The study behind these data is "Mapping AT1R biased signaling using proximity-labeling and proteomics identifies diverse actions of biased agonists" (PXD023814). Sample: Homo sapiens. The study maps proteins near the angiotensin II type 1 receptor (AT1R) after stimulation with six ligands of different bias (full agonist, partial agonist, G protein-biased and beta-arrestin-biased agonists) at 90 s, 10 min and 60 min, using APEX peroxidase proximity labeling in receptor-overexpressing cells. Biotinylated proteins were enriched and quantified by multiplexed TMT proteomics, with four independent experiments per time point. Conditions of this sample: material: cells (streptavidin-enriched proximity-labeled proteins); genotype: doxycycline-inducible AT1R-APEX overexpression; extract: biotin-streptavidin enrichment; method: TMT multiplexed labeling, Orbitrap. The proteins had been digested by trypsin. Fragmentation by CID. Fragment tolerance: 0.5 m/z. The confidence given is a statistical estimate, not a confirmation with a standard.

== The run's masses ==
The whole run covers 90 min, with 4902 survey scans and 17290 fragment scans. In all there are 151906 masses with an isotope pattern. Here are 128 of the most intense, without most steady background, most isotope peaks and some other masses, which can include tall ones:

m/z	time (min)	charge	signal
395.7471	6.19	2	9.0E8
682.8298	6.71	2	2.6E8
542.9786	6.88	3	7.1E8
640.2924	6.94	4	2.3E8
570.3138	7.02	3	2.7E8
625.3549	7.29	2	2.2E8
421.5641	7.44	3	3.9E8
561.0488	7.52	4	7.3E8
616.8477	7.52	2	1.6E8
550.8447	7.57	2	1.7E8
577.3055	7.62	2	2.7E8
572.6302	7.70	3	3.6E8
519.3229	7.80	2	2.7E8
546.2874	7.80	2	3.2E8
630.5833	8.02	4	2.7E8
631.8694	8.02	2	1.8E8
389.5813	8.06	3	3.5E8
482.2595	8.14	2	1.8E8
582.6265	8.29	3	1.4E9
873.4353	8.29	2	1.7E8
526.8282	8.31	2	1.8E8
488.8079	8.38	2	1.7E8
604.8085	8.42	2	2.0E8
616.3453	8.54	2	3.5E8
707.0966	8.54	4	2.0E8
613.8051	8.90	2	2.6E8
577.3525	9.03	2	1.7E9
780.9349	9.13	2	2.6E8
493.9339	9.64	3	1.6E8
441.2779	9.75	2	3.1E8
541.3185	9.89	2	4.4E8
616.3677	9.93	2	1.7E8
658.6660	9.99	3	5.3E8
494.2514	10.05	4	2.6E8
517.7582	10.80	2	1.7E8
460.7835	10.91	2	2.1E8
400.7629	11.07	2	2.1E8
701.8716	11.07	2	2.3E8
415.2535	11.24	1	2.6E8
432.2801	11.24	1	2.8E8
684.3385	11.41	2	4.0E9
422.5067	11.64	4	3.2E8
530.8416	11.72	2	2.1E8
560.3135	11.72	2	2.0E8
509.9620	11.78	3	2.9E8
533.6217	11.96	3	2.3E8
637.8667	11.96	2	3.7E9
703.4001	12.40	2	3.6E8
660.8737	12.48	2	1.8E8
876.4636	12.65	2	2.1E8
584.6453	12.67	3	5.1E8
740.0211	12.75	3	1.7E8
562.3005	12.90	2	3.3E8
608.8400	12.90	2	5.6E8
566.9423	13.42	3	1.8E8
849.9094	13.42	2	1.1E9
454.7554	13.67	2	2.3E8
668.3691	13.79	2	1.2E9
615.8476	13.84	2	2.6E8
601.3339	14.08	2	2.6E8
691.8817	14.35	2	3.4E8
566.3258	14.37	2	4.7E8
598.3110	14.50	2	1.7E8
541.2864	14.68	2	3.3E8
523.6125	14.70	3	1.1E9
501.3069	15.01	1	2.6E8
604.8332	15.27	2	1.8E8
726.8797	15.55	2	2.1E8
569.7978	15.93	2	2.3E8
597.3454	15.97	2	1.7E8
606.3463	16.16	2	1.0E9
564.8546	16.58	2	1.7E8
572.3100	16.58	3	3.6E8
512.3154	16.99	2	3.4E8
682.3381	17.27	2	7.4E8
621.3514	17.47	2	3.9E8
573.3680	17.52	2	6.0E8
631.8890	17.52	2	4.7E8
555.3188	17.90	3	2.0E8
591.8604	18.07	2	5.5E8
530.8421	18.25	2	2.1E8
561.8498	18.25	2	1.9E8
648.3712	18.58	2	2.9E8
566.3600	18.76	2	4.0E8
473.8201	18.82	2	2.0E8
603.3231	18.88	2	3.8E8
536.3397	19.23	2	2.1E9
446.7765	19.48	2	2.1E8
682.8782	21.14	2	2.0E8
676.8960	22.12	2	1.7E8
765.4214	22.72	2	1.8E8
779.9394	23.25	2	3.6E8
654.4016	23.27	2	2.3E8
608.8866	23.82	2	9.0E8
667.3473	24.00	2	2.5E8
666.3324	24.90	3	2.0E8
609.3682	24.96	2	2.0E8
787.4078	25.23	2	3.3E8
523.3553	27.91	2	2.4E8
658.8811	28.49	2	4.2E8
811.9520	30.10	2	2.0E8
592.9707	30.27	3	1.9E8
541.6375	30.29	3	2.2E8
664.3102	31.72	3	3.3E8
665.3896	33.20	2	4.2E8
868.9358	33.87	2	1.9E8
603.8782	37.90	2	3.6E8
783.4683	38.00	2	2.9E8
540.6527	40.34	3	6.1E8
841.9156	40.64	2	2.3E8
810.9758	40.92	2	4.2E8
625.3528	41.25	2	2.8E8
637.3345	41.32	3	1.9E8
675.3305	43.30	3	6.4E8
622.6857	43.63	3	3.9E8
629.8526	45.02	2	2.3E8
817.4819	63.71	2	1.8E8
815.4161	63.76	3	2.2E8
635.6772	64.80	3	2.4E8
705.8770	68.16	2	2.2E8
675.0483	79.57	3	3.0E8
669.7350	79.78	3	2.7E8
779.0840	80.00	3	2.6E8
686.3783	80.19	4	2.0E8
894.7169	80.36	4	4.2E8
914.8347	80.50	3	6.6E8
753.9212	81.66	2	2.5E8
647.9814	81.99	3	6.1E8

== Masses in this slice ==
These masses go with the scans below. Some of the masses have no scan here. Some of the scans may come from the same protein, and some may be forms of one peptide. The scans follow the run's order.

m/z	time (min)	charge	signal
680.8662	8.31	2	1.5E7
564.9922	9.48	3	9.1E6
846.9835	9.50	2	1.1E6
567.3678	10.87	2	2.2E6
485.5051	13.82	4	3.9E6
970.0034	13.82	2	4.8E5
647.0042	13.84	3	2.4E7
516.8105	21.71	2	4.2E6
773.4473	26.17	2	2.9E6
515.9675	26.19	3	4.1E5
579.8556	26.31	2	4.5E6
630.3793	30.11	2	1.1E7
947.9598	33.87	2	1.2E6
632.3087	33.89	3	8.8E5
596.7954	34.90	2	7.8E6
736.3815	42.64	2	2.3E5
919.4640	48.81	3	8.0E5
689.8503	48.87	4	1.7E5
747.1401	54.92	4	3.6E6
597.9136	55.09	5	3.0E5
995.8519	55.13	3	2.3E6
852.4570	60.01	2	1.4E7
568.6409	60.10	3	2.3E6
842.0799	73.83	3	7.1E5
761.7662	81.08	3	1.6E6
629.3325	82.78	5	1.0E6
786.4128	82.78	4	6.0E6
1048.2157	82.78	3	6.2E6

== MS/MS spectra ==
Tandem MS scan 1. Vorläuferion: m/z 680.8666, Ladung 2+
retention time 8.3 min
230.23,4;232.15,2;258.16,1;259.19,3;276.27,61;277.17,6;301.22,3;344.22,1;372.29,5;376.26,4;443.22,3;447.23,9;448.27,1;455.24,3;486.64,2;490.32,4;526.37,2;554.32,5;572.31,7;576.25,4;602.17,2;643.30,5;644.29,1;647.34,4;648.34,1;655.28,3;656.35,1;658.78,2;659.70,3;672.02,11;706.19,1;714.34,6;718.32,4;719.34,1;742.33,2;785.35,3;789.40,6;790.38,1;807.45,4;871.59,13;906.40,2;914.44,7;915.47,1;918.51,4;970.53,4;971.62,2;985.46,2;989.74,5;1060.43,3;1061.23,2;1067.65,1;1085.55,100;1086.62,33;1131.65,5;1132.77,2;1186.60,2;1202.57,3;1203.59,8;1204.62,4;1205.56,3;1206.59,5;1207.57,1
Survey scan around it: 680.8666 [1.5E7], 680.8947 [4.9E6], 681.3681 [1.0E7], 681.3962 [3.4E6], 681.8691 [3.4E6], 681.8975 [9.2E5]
Best match: (tmt)-PQVTSEVDTR
Chance of being right: 99%
Other possibilities: none in contention
Source protein: RAC-beta serine/threonine-protein kinase (AKT2, P31751)
Peak assignments: 259.19 y2-NH3+, 276.27 y2+, 455.24 b2+, 490.32 y4+, 554.32 b3+, 655.28 b4+, 656.35 b4+ iso1, 672.02 precursor-H2O++, 789.40 y7-H2O+, 807.45 y7+, 871.59 b6+, 970.53 b7+, 971.62 b7+ iso1, 1085.55 b8+, 1086.62 b8+ iso1, 1186.60 b9+

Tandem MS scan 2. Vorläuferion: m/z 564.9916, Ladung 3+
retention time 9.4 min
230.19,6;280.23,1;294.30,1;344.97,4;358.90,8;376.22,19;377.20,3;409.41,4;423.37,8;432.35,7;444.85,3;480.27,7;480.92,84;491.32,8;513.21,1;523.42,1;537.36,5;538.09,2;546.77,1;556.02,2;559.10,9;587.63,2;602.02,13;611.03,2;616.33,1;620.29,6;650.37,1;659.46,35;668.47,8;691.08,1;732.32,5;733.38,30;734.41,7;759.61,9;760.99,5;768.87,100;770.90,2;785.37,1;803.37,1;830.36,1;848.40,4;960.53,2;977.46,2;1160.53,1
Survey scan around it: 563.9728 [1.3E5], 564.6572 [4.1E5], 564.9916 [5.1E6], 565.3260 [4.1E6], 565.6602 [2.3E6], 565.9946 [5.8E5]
Best match: (tmt)-K(tmt)EEDLEDK(tmt)
Chance of being right: 99%
Other possibilities: none in contention
Source protein: Heat shock protein 105 kDa (HSPH1, Q92598)
Peak assignments: 376.22 y1+, 377.20 y1+ iso1, 423.37 b3++, 480.27 y6-H2O++, 480.92 b4++, 491.32 y2+, 537.36 b5++, 559.10 precursor-H2O+++, 602.02 b6++, 620.29 y3+, 659.46 b7++, 733.38 y4+, 734.41 y4+ iso1, 848.40 y5+, 960.53 b4+, 977.46 y6+

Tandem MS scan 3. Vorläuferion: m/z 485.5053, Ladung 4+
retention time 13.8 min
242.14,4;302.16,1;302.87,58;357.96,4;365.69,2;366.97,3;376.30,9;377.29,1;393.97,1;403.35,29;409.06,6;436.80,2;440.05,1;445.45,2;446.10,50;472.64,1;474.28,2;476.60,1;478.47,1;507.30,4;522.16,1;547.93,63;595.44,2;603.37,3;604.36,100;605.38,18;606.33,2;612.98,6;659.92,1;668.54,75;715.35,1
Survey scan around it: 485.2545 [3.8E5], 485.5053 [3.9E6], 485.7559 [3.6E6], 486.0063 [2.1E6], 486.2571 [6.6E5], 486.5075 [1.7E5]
Best match: (tmt)-EDAHADPEIQPMK(tmt)
Chance of being right: 99%
Other possibilities: none in contention
Source protein: Neuronal cell adhesion molecule (NRCAM, Q92823)
Peak assignments: 302.87 y3++, 366.97 y4++, 376.30 y1+, 377.29 y1+ iso1, 446.10 a2+, 474.28 b2+, 507.30 y2+, 547.93 b8++, 604.36 y3+, 605.38 y3+ iso1, 668.54 b10++

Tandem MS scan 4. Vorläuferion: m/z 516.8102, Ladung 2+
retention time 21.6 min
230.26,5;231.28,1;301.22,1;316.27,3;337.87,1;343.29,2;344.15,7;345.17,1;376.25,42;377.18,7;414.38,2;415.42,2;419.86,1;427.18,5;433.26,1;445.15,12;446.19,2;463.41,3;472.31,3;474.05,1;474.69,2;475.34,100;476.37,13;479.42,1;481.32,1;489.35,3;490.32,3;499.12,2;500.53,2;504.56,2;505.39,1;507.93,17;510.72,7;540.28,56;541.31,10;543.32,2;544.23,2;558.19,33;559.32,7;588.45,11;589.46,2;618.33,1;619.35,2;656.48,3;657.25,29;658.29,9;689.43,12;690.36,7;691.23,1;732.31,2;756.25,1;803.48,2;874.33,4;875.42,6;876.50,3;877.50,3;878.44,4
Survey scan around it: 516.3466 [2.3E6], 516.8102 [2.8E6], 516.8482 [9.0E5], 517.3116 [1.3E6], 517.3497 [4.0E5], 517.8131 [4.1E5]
Best match: (ac)-SDVTIVK(tmt)
Chance of being right: 95%
Other possibilities: none in contention
Source protein: RAC-gamma serine/threonine-protein kinase (AKT3, Q9Y243)
Peak assignments: 316.27 a3+, 344.15 b3+, 376.25 y1+, 377.18 y1+ iso1, 427.18 b4-H2O+, 445.15 b4+, 446.19 b4+ iso1, 475.34 y2+, 476.37 y2+ iso1, 507.93 precursor-H2O++, 540.28 b5-H2O+, 541.31 b5-H2O+ iso1, 558.19 b5+, 559.32 b5+ iso1, 588.45 y3+, 589.46 y3+ iso1, 657.25 b6+, 658.29 b6+ iso1, 689.43 y4+, 690.36 y4+ iso1

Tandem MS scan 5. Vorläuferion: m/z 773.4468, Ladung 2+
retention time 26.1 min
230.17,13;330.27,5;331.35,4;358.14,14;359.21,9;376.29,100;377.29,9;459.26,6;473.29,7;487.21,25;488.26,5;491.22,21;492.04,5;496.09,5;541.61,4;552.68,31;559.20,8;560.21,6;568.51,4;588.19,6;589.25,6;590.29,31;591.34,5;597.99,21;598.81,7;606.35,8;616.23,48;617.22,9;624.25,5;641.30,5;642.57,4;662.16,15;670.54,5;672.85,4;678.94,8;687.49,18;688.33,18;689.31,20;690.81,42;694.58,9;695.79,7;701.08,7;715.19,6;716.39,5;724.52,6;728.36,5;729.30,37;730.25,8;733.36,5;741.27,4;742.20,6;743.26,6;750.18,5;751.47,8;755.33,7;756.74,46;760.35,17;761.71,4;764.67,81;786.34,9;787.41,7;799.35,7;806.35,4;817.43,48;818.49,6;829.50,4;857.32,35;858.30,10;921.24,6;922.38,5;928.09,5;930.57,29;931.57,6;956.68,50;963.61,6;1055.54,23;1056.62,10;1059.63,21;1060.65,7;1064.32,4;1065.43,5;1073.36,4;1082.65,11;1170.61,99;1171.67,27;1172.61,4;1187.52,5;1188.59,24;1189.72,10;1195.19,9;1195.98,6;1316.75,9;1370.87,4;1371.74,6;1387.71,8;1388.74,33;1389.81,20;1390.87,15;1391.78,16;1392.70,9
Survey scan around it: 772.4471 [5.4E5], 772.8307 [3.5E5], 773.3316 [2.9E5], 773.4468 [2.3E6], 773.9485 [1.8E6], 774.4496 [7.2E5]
Best match: (tmt)-QEELGAVVDK(tmt)
Chance of being right: 99%
Other possibilities: none in contention
Source protein: Huntingtin-interacting protein 1-related protein (HIP1R, O75146)
Peak assignments: 330.27 a1+, 358.14 b1+, 376.29 y1+, 377.29 y1+ iso1, 459.26 a2+, 473.29 y2-H2O+, 487.21 b2+, 488.26 b2+ iso1, 491.22 y2+, 492.04 y2+ iso1, 588.19 a3+, 590.29 y3+, 591.34 y3+ iso1, 616.23 b3+, 617.22 b3+ iso1, 689.31 y4+, 729.30 b4+, 730.25 b4+ iso1, 760.35 y5+, 764.67 precursor-H2O++, 786.34 b5+, 799.35 y6-H2O+, 817.43 y6+, 818.49 y6+ iso1, 857.32 b6+, 858.30 b6+ iso1, 930.57 y7+, 931.57 y7+ iso1, 1055.54 b8+, 1056.62 b8+ iso1, 1059.63 y8+, 1060.65 y8+ iso1, 1170.61 b9+, 1171.67 b9+ iso1, 1188.59 y9+, 1189.72 y9+ iso1

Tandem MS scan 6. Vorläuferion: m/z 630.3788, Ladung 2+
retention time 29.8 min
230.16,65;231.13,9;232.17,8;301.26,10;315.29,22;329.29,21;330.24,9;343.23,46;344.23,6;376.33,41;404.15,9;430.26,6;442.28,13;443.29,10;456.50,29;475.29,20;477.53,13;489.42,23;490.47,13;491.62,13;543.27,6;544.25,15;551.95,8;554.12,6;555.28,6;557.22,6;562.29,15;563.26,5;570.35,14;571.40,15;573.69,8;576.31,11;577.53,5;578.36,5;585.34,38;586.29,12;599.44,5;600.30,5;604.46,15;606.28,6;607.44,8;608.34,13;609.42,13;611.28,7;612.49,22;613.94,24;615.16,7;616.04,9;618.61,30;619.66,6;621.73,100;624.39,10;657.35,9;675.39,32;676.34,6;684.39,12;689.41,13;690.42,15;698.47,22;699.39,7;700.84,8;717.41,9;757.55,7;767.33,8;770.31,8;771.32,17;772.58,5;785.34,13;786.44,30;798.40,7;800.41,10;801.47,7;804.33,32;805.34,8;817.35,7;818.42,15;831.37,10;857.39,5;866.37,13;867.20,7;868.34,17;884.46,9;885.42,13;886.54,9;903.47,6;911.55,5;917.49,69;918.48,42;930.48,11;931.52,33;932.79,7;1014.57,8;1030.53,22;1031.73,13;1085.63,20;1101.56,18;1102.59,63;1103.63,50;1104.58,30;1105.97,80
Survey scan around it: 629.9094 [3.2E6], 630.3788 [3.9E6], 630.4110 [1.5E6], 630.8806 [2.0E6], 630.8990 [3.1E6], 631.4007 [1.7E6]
Best match: (tmt)-ILELSTQAR
Chance of being right: 99%
Other possibilities: none in contention
Source protein: Alpha-catulin (CTNNAL1, Q9UBT7)
Peak assignments: 315.29 a1+, 343.23 b1+, 475.29 y4+, 544.25 y5-H2O+, 562.29 y5+, 563.26 y5+ iso1, 585.34 b3+, 586.29 b3+ iso1, 621.73 precursor-H2O++, 657.35 y6-H2O+, 675.39 y6+, 676.34 y6+ iso1, 698.47 b4+, 699.39 b4+ iso1, 757.55 a5+, 786.44 y7-H2O+, 804.33 y7+, 805.34 y7+ iso1, 917.49 y8+, 918.48 y8+ iso1, 1014.57 b7+, 1085.63 b8+

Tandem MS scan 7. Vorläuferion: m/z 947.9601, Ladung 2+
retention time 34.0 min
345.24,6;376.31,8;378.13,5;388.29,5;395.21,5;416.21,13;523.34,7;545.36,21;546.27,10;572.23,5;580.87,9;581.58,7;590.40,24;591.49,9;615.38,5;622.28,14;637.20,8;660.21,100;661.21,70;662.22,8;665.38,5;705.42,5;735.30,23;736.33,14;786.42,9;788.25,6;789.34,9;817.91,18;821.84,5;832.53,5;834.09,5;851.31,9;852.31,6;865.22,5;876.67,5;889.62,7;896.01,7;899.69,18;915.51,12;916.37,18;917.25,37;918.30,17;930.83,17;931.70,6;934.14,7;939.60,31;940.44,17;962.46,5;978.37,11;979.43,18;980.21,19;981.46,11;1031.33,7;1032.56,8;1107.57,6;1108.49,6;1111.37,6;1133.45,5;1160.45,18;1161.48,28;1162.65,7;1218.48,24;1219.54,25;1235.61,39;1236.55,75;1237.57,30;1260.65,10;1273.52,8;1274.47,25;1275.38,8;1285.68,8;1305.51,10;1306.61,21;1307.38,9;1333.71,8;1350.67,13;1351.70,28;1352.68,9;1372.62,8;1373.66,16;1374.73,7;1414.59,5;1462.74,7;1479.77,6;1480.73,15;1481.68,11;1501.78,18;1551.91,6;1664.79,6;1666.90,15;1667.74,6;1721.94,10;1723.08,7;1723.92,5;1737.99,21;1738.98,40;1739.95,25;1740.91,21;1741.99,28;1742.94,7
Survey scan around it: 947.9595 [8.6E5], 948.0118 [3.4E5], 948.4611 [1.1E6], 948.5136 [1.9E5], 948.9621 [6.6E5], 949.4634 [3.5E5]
Best match: (tmt)-WEDQENEIVQYGR
Chance of being right: 99%
Other possibilities: none in contention
Source protein: Alpha-catulin (CTNNAL1, Q9UBT7)
Peak assignments: 378.13 y3-NH3+, 388.29 a1+, 395.21 y3+, 416.21 b1+, 523.34 y4+, 545.36 b2+, 546.27 b2+ iso1, 622.28 y5+, 660.21 b3+, 735.30 y6+, 736.33 y6+ iso1, 788.25 b4+, 917.25 b5+, 918.30 b5+ iso1, 978.37 y8+, 1031.33 b6+, 1107.57 y9+, 1160.45 b7+, 1218.48 y10-NH3+, 1235.61 y10+, 1273.52 b8+, 1350.67 y11+, 1372.62 b9+, 1479.77 y12+

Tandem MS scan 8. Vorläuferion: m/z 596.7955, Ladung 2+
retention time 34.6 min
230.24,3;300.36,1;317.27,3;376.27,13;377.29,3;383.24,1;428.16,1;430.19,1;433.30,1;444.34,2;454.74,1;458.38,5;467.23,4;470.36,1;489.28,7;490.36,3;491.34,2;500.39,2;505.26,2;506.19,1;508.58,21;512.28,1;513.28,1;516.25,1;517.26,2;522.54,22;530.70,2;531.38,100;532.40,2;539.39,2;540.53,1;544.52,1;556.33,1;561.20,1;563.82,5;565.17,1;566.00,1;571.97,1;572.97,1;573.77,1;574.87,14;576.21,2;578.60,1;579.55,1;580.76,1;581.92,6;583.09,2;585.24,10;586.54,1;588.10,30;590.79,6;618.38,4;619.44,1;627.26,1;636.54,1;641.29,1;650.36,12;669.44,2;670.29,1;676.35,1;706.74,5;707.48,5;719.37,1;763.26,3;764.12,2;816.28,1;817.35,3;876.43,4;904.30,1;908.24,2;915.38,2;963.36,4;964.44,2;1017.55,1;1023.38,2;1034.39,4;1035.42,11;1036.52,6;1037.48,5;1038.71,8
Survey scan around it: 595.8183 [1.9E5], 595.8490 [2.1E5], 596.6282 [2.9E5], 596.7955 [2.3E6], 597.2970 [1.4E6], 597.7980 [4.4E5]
Best match: none found

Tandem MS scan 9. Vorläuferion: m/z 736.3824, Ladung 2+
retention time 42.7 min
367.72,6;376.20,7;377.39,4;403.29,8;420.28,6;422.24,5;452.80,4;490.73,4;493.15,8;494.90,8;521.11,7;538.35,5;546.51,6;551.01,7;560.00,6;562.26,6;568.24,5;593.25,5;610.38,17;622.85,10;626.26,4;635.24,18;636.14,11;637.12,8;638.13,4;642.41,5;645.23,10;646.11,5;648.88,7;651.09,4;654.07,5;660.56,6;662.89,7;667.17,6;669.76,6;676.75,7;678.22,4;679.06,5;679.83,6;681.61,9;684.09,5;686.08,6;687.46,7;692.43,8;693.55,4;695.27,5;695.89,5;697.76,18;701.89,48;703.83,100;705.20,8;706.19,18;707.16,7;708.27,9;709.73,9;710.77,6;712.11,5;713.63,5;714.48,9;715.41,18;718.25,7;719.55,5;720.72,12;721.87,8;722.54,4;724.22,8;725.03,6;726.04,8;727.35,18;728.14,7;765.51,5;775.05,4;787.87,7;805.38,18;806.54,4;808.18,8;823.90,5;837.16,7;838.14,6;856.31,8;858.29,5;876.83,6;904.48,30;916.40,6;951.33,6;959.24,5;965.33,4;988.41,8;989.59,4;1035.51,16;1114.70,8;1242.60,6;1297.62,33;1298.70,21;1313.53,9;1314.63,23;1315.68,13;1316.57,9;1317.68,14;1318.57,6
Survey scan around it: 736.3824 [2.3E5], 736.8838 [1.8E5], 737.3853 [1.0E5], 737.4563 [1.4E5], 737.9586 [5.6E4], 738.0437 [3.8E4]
Best match: (tmt)-GAYNVAVMFDR
Chance of being right: 99%
Other possibilities: none in contention
Source protein: Zinc finger SWIM domain-containing protein 8 (ZSWIM8, A7E2V4)
Peak assignments: 568.24 y4+, 635.24 b4+, 727.35 precursor-H2O++, 805.38 b6+, 806.54 b6+ iso1, 904.48 b7+, 1035.51 b8+, 1297.62 b10+, 1298.70 b10+ iso1

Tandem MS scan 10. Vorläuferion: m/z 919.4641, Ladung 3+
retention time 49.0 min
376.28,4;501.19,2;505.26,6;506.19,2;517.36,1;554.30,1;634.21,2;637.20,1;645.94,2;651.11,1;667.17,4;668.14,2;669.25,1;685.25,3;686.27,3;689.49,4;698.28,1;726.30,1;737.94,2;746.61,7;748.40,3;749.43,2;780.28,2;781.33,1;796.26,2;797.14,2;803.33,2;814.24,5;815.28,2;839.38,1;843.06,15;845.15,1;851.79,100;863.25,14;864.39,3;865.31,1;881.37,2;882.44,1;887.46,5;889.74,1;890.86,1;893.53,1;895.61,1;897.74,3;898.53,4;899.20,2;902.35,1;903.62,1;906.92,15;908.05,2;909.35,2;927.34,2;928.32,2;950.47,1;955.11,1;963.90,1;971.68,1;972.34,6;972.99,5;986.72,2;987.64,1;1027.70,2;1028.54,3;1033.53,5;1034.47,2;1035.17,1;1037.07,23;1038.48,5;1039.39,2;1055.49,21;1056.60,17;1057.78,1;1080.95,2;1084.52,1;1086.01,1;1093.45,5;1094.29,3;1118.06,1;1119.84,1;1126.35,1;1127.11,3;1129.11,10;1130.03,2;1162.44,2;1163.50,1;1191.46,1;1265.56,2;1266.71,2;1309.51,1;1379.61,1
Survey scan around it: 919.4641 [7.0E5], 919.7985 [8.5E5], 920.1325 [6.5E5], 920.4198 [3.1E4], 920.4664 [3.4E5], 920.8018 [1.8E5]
Best match: TQDGVALEIQPLNSQEGIDNEEK(tmt)
Chance of being right: 99%
Other possibilities: none in contention
Source protein: Plasma membrane calcium-transporting ATPase 4 (ATP2B4, P23634)
Peak assignments: 376.28 y1+, 505.26 y2+, 506.19 y2+ iso1, 634.21 y3+, 685.25 b7+, 689.49 y10++, 748.40 y4+, 749.43 y4+ iso1, 796.26 b8-H2O+, 814.24 b8+, 815.28 b8+ iso1, 851.79 y13++, 863.25 y5+, 864.39 y5+ iso1, 906.92 y14-NH3++ or y14-H2O++, 927.34 b9+, 1033.53 y7+, 1034.47 y7+ iso1, 1038.48 b10-NH3+, 1039.39 b10-NH3+ iso1, 1055.49 b10+, 1056.60 b10+ iso1, 1265.56 b12+

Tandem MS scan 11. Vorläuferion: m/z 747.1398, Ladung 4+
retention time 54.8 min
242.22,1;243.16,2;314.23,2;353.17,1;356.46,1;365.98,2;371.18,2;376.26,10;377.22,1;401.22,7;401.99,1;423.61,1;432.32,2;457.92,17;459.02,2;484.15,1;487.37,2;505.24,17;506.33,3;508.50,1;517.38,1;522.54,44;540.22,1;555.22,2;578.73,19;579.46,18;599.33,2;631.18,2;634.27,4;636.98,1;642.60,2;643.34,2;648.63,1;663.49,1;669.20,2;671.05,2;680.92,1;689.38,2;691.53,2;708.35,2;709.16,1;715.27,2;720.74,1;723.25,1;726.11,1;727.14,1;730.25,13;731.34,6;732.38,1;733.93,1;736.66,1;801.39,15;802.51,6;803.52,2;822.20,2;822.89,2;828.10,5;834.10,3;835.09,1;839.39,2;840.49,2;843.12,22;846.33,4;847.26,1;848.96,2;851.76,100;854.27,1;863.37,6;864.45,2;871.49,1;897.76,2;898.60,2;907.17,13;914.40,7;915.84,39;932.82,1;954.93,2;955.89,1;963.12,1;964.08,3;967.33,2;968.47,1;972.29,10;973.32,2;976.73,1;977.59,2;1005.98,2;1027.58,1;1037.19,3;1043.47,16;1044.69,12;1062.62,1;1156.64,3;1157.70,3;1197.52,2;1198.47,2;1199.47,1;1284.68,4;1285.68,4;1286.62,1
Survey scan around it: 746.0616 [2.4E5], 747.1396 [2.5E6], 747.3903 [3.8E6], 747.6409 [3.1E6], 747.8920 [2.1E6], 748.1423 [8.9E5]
Compared with scan 10, this peptide measures about 229.16 Da heavier. The peaks in common include that scan's y1+, y2+, y3+, y5+ and y13++. Moved by the same mass: that scan's b7+ to 914.40, b8+ to 1043.47, b9+ to 1156.64, b10+ to 1284.68.
Best match: (tmt)-TQDGVALEIQPLNSQEGIDNEEK(tmt)
Chance of being right: 99%
Other possibilities: none in contention
Source protein: Plasma membrane calcium-transporting ATPase 4 (ATP2B4, P23634)
Peak assignments: 376.26 y1+, 377.22 y1+ iso1, 432.32 y5++, 457.92 b7++, 505.24 y2+, 506.33 y2+ iso1, 522.54 b8++, 578.73 b9++, 634.27 y3+, 691.53 b11++, 730.25 b5+, 801.39 b6+, 802.51 b6+ iso1, 846.33 y5-NH3+, 847.26 y5-NH3+ iso1, 851.76 y13++, 863.37 y5+, 864.45 y5+ iso1, 907.17 y14-NH3++, 914.40 b7+, 915.84 y14++, 972.29 y15++, 1043.47 b8+, 1156.64 b9+, 1157.70 b9+ iso1, 1197.52 y20-H2O++, 1284.68 b10+, 1285.68 b10+ iso1

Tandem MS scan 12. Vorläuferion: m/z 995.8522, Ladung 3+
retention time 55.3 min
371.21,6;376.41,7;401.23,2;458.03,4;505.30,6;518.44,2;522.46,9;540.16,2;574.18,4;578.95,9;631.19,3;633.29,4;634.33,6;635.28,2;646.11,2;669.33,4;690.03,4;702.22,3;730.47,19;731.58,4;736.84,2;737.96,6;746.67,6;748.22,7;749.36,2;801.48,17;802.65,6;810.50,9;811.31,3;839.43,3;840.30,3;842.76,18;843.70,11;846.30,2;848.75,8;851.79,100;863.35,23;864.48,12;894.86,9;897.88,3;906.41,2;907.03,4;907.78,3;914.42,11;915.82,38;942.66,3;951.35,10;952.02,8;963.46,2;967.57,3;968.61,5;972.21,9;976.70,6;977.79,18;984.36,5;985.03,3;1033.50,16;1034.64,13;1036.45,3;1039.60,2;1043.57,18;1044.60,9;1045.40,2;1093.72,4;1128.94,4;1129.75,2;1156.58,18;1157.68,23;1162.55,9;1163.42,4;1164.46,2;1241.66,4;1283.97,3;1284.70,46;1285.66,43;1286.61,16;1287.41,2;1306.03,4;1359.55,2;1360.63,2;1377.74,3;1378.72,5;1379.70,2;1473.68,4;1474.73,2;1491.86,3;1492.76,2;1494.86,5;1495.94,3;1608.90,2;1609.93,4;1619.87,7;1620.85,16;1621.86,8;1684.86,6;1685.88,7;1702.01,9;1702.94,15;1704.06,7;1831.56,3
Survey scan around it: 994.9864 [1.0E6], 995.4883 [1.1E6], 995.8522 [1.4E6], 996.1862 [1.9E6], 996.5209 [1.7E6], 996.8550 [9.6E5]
Same neutral mass as scan 11, at another charge and at about the same time. The peaks in common include that scan's b10+, y1+, y2+, y3+, y5+, y13++, y14++ and y15++.
Best match: (tmt)-TQDGVALEIQPLNSQEGIDNEEK(tmt)
Chance of being right: 99%
Other possibilities: none in contention
Source protein: Plasma membrane calcium-transporting ATPase 4 (ATP2B4, P23634)
Peak assignments: 376.41 y1+, 505.30 y2+, 522.46 b8++, 574.18 b3+, 578.95 b9++, 631.19 b4+, 634.33 y3+, 635.28 y3+ iso1, 730.47 b5+, 731.58 b5+ iso1, 801.48 b6+, 802.65 b6+ iso1, 842.76 y13-H2O++ or y13-NH3++, 848.75 b14++, 851.79 y13++, 863.35 y5+, 864.48 y5+ iso1, 914.42 b7+, 915.82 y14++, 972.21 y15++, 1033.50 y7+, 1034.64 y7+ iso1, 1036.45 y16++, 1043.57 b8+, 1044.60 b8+ iso1, 1156.58 b9+, 1162.55 y8+, 1163.42 y8+ iso1, 1284.70 b10+, 1285.66 b10+ iso1, 1360.63 y10-NH3+, 1377.74 y10+, 1491.86 y11+, 1492.76 y11+ iso1, 1494.86 b12+, 1495.94 b12+ iso1, 1608.90 b13+, 1702.01 y13+

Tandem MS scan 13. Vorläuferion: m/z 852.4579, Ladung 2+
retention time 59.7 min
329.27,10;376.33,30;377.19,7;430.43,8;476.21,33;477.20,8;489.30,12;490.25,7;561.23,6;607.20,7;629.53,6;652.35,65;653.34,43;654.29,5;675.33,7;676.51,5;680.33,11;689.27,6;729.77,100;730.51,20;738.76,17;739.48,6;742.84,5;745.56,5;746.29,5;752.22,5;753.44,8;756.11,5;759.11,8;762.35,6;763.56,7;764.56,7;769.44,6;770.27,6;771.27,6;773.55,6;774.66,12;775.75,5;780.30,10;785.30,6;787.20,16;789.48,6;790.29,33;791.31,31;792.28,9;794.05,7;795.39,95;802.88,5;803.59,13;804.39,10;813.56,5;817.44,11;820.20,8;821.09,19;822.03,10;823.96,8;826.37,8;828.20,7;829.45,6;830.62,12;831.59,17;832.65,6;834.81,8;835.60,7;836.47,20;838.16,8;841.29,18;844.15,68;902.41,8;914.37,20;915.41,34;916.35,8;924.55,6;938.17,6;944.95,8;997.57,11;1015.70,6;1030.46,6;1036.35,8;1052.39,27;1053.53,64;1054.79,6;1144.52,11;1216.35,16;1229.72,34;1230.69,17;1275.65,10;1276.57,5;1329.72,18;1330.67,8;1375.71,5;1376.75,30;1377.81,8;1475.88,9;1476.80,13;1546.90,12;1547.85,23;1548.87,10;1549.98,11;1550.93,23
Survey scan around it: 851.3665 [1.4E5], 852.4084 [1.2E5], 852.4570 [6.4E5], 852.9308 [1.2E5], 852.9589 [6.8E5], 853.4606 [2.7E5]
Best match: (tmt)-VTMNDFDYLK(tmt)
Chance of being right: 99%
Other possibilities: none in contention
Source protein: RAC-beta serine/threonine-protein kinase (AKT2, P31751)
Peak assignments: 329.27 b1+, 376.33 y1+, 377.19 y1+ iso1, 489.30 y2+, 561.23 b3+, 652.35 y3+, 675.33 b4+, 762.35 a5+, 790.29 b5+, 914.37 y5+, 1052.39 b7+, 1375.71 y9+

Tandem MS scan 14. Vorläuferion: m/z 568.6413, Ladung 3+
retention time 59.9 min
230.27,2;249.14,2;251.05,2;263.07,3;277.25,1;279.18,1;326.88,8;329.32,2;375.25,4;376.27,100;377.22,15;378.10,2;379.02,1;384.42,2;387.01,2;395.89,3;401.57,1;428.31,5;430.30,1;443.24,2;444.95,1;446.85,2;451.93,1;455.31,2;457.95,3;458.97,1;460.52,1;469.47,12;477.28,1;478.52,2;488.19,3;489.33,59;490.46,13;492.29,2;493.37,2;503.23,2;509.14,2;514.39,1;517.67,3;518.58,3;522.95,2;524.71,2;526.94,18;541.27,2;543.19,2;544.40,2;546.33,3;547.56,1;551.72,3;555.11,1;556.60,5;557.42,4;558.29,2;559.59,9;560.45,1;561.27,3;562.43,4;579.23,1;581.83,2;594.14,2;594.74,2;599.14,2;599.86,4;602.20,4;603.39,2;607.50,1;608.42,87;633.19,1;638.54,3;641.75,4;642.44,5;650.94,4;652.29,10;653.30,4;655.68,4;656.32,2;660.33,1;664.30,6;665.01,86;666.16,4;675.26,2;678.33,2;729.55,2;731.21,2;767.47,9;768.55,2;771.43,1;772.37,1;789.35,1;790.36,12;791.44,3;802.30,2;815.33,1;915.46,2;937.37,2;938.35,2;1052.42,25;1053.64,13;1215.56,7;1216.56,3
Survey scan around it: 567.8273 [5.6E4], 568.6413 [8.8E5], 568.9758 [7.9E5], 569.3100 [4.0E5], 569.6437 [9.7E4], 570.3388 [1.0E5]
The same neutral mass as scan 13, at another charge and at about the same time. Recurring here: that scan's b3+, b4+, b5+, b7+, y1+, y2+ and y3+.
Best match: (tmt)-VTMNDFDYLK(tmt)
Chance of being right: 99%
Other possibilities: none in contention
Source protein: RAC-beta serine/threonine-protein kinase (AKT2, P31751)
Peak assignments: 326.88 y3++, 376.27 y1+, 377.22 y1+ iso1, 395.89 b5++, 457.95 y5++, 469.47 b6++, 489.33 y2+, 490.46 y2+ iso1, 517.67 b7-H2O++, 526.94 b7++, 561.27 b3+, 608.42 b8++, 652.29 y3+, 653.30 y3+ iso1, 665.01 b9++, 675.26 b4+, 767.47 y4+, 768.55 y4+ iso1, 790.36 b5+, 791.44 b5+ iso1, 937.37 b6+, 938.35 b6+ iso1, 1052.42 b7+, 1215.56 b8+, 1216.56 b8+ iso1

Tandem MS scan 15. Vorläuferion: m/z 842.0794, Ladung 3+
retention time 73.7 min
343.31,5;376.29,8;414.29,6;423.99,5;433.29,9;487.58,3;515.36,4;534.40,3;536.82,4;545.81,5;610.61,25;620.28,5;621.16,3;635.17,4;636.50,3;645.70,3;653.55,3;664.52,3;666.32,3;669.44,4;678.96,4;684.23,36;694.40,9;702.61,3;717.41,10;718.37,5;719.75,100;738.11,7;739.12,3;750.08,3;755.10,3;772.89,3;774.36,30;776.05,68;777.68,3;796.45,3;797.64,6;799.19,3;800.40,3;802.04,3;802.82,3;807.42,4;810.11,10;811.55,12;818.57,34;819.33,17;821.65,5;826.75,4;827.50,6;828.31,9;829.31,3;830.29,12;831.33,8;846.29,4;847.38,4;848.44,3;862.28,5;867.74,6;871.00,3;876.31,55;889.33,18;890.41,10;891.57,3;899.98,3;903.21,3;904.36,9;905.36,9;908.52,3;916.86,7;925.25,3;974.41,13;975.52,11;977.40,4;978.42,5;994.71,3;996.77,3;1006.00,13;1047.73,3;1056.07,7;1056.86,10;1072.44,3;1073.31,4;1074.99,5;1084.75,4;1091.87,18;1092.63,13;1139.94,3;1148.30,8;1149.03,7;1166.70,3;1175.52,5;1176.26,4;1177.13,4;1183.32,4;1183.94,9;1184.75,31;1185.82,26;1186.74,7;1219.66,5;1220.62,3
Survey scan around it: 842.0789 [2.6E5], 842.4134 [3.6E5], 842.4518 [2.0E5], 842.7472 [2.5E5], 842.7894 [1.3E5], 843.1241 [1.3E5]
Best match: unidentified

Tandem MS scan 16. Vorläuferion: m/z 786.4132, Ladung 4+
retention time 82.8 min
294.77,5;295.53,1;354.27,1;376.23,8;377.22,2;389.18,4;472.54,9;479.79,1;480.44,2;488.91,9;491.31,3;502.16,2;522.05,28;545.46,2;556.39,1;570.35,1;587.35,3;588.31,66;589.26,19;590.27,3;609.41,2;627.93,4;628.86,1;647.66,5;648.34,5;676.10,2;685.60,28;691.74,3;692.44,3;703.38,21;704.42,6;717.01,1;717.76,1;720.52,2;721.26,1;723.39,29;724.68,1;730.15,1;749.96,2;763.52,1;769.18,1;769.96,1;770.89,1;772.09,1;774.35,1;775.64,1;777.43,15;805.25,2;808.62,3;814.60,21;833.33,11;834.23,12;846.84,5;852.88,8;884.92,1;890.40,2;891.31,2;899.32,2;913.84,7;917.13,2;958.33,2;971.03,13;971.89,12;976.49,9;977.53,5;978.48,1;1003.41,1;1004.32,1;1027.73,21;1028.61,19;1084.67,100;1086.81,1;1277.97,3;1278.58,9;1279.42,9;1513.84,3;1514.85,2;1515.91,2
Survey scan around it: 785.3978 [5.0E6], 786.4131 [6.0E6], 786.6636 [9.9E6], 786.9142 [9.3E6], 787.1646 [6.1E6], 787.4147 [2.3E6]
Best match: (tmt)-IMRPTDVPDQGLLC(cam)DLLWSDPDK(tmt)
Chance of being right: 99%
Other possibilities: none in contention
Source protein: Serine/threonine-protein phosphatase PP1-gamma catalytic subunit (PPP1CC, P36873) (or a close relative)
Peak assignments: 294.77 y3++, 376.23 y1+, 377.22 y1+ iso1, 472.54 b6++, 488.91 y6++, 491.31 y2+, 522.05 b7++, 588.31 y3+, 589.26 y3+ iso1, 627.93 b9++, 691.74 b10++, 703.38 y4+, 704.42 y4+ iso1, 833.33 b13++, 852.88 y12++, 913.84 b14++, 971.03 b15++, 976.49 y6+, 977.53 y6+ iso1, 1027.73 b16++, 1278.58 b20++

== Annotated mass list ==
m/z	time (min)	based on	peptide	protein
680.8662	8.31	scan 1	(tmt)-PQVTSEVDTR	AKT2
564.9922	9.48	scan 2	(tmt)-K(tmt)EEDLEDK(tmt)	HSPH1
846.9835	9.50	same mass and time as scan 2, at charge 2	(tmt)-K(tmt)EEDLEDK(tmt)	HSPH1
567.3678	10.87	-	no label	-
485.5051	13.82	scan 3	(tmt)-EDAHADPEIQPMK(tmt)	NRCAM
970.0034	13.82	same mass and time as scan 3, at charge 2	(tmt)-EDAHADPEIQPMK(tmt)	NRCAM
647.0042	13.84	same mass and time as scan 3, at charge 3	(tmt)-EDAHADPEIQPMK(tmt)	NRCAM
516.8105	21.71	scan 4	(ac)-SDVTIVK(tmt)	AKT3
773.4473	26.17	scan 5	(tmt)-QEELGAVVDK(tmt)	HIP1R
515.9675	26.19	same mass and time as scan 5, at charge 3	(tmt)-QEELGAVVDK(tmt)	HIP1R
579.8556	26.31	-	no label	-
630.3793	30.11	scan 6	(tmt)-ILELSTQAR	CTNNAL1
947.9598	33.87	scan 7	(tmt)-WEDQENEIVQYGR	CTNNAL1
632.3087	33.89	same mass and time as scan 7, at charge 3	(tmt)-WEDQENEIVQYGR	CTNNAL1
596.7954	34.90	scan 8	no label	-
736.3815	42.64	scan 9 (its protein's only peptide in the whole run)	(tmt)-GAYNVAVMFDR	ZSWIM8 (rests on one peptide)
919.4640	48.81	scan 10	TQDGVALEIQPLNSQEGIDNEEK(tmt)	ATP2B4
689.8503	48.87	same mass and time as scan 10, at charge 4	TQDGVALEIQPLNSQEGIDNEEK(tmt)	ATP2B4
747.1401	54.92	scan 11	(tmt)-TQDGVALEIQPLNSQEGIDNEEK(tmt)	ATP2B4
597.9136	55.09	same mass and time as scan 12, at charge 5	(tmt)-TQDGVALEIQPLNSQEGIDNEEK(tmt)	ATP2B4
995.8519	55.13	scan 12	(tmt)-TQDGVALEIQPLNSQEGIDNEEK(tmt)	ATP2B4
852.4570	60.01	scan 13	(tmt)-VTMNDFDYLK(tmt)	AKT2
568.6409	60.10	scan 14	(tmt)-VTMNDFDYLK(tmt)	AKT2
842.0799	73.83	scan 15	no label	-
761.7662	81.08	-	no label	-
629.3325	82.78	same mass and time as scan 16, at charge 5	(tmt)-IMRPTDVPDQGLLC(cam)DLLWSDPDK(tmt)	PPP1CC (or a close relative)
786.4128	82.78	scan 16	(tmt)-IMRPTDVPDQGLLC(cam)DLLWSDPDK(tmt)	PPP1CC (or a close relative)
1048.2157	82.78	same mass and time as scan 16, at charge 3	(tmt)-IMRPTDVPDQGLLC(cam)DLLWSDPDK(tmt)	PPP1CC (or a close relative)

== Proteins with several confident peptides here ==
- Scans 1, 13 and 14: 2 peptides of RAC-beta serine/threonine-protein kinase (AKT2, P31751). These scans cover residues 147-156 and 428-437 of its 481 residues.
- Scans 6 and 7: 2 peptides of Alpha-catulin (CTNNAL1, Q9UBT7). These scans cover residues 346-354 and 586-598 of its 734 residues.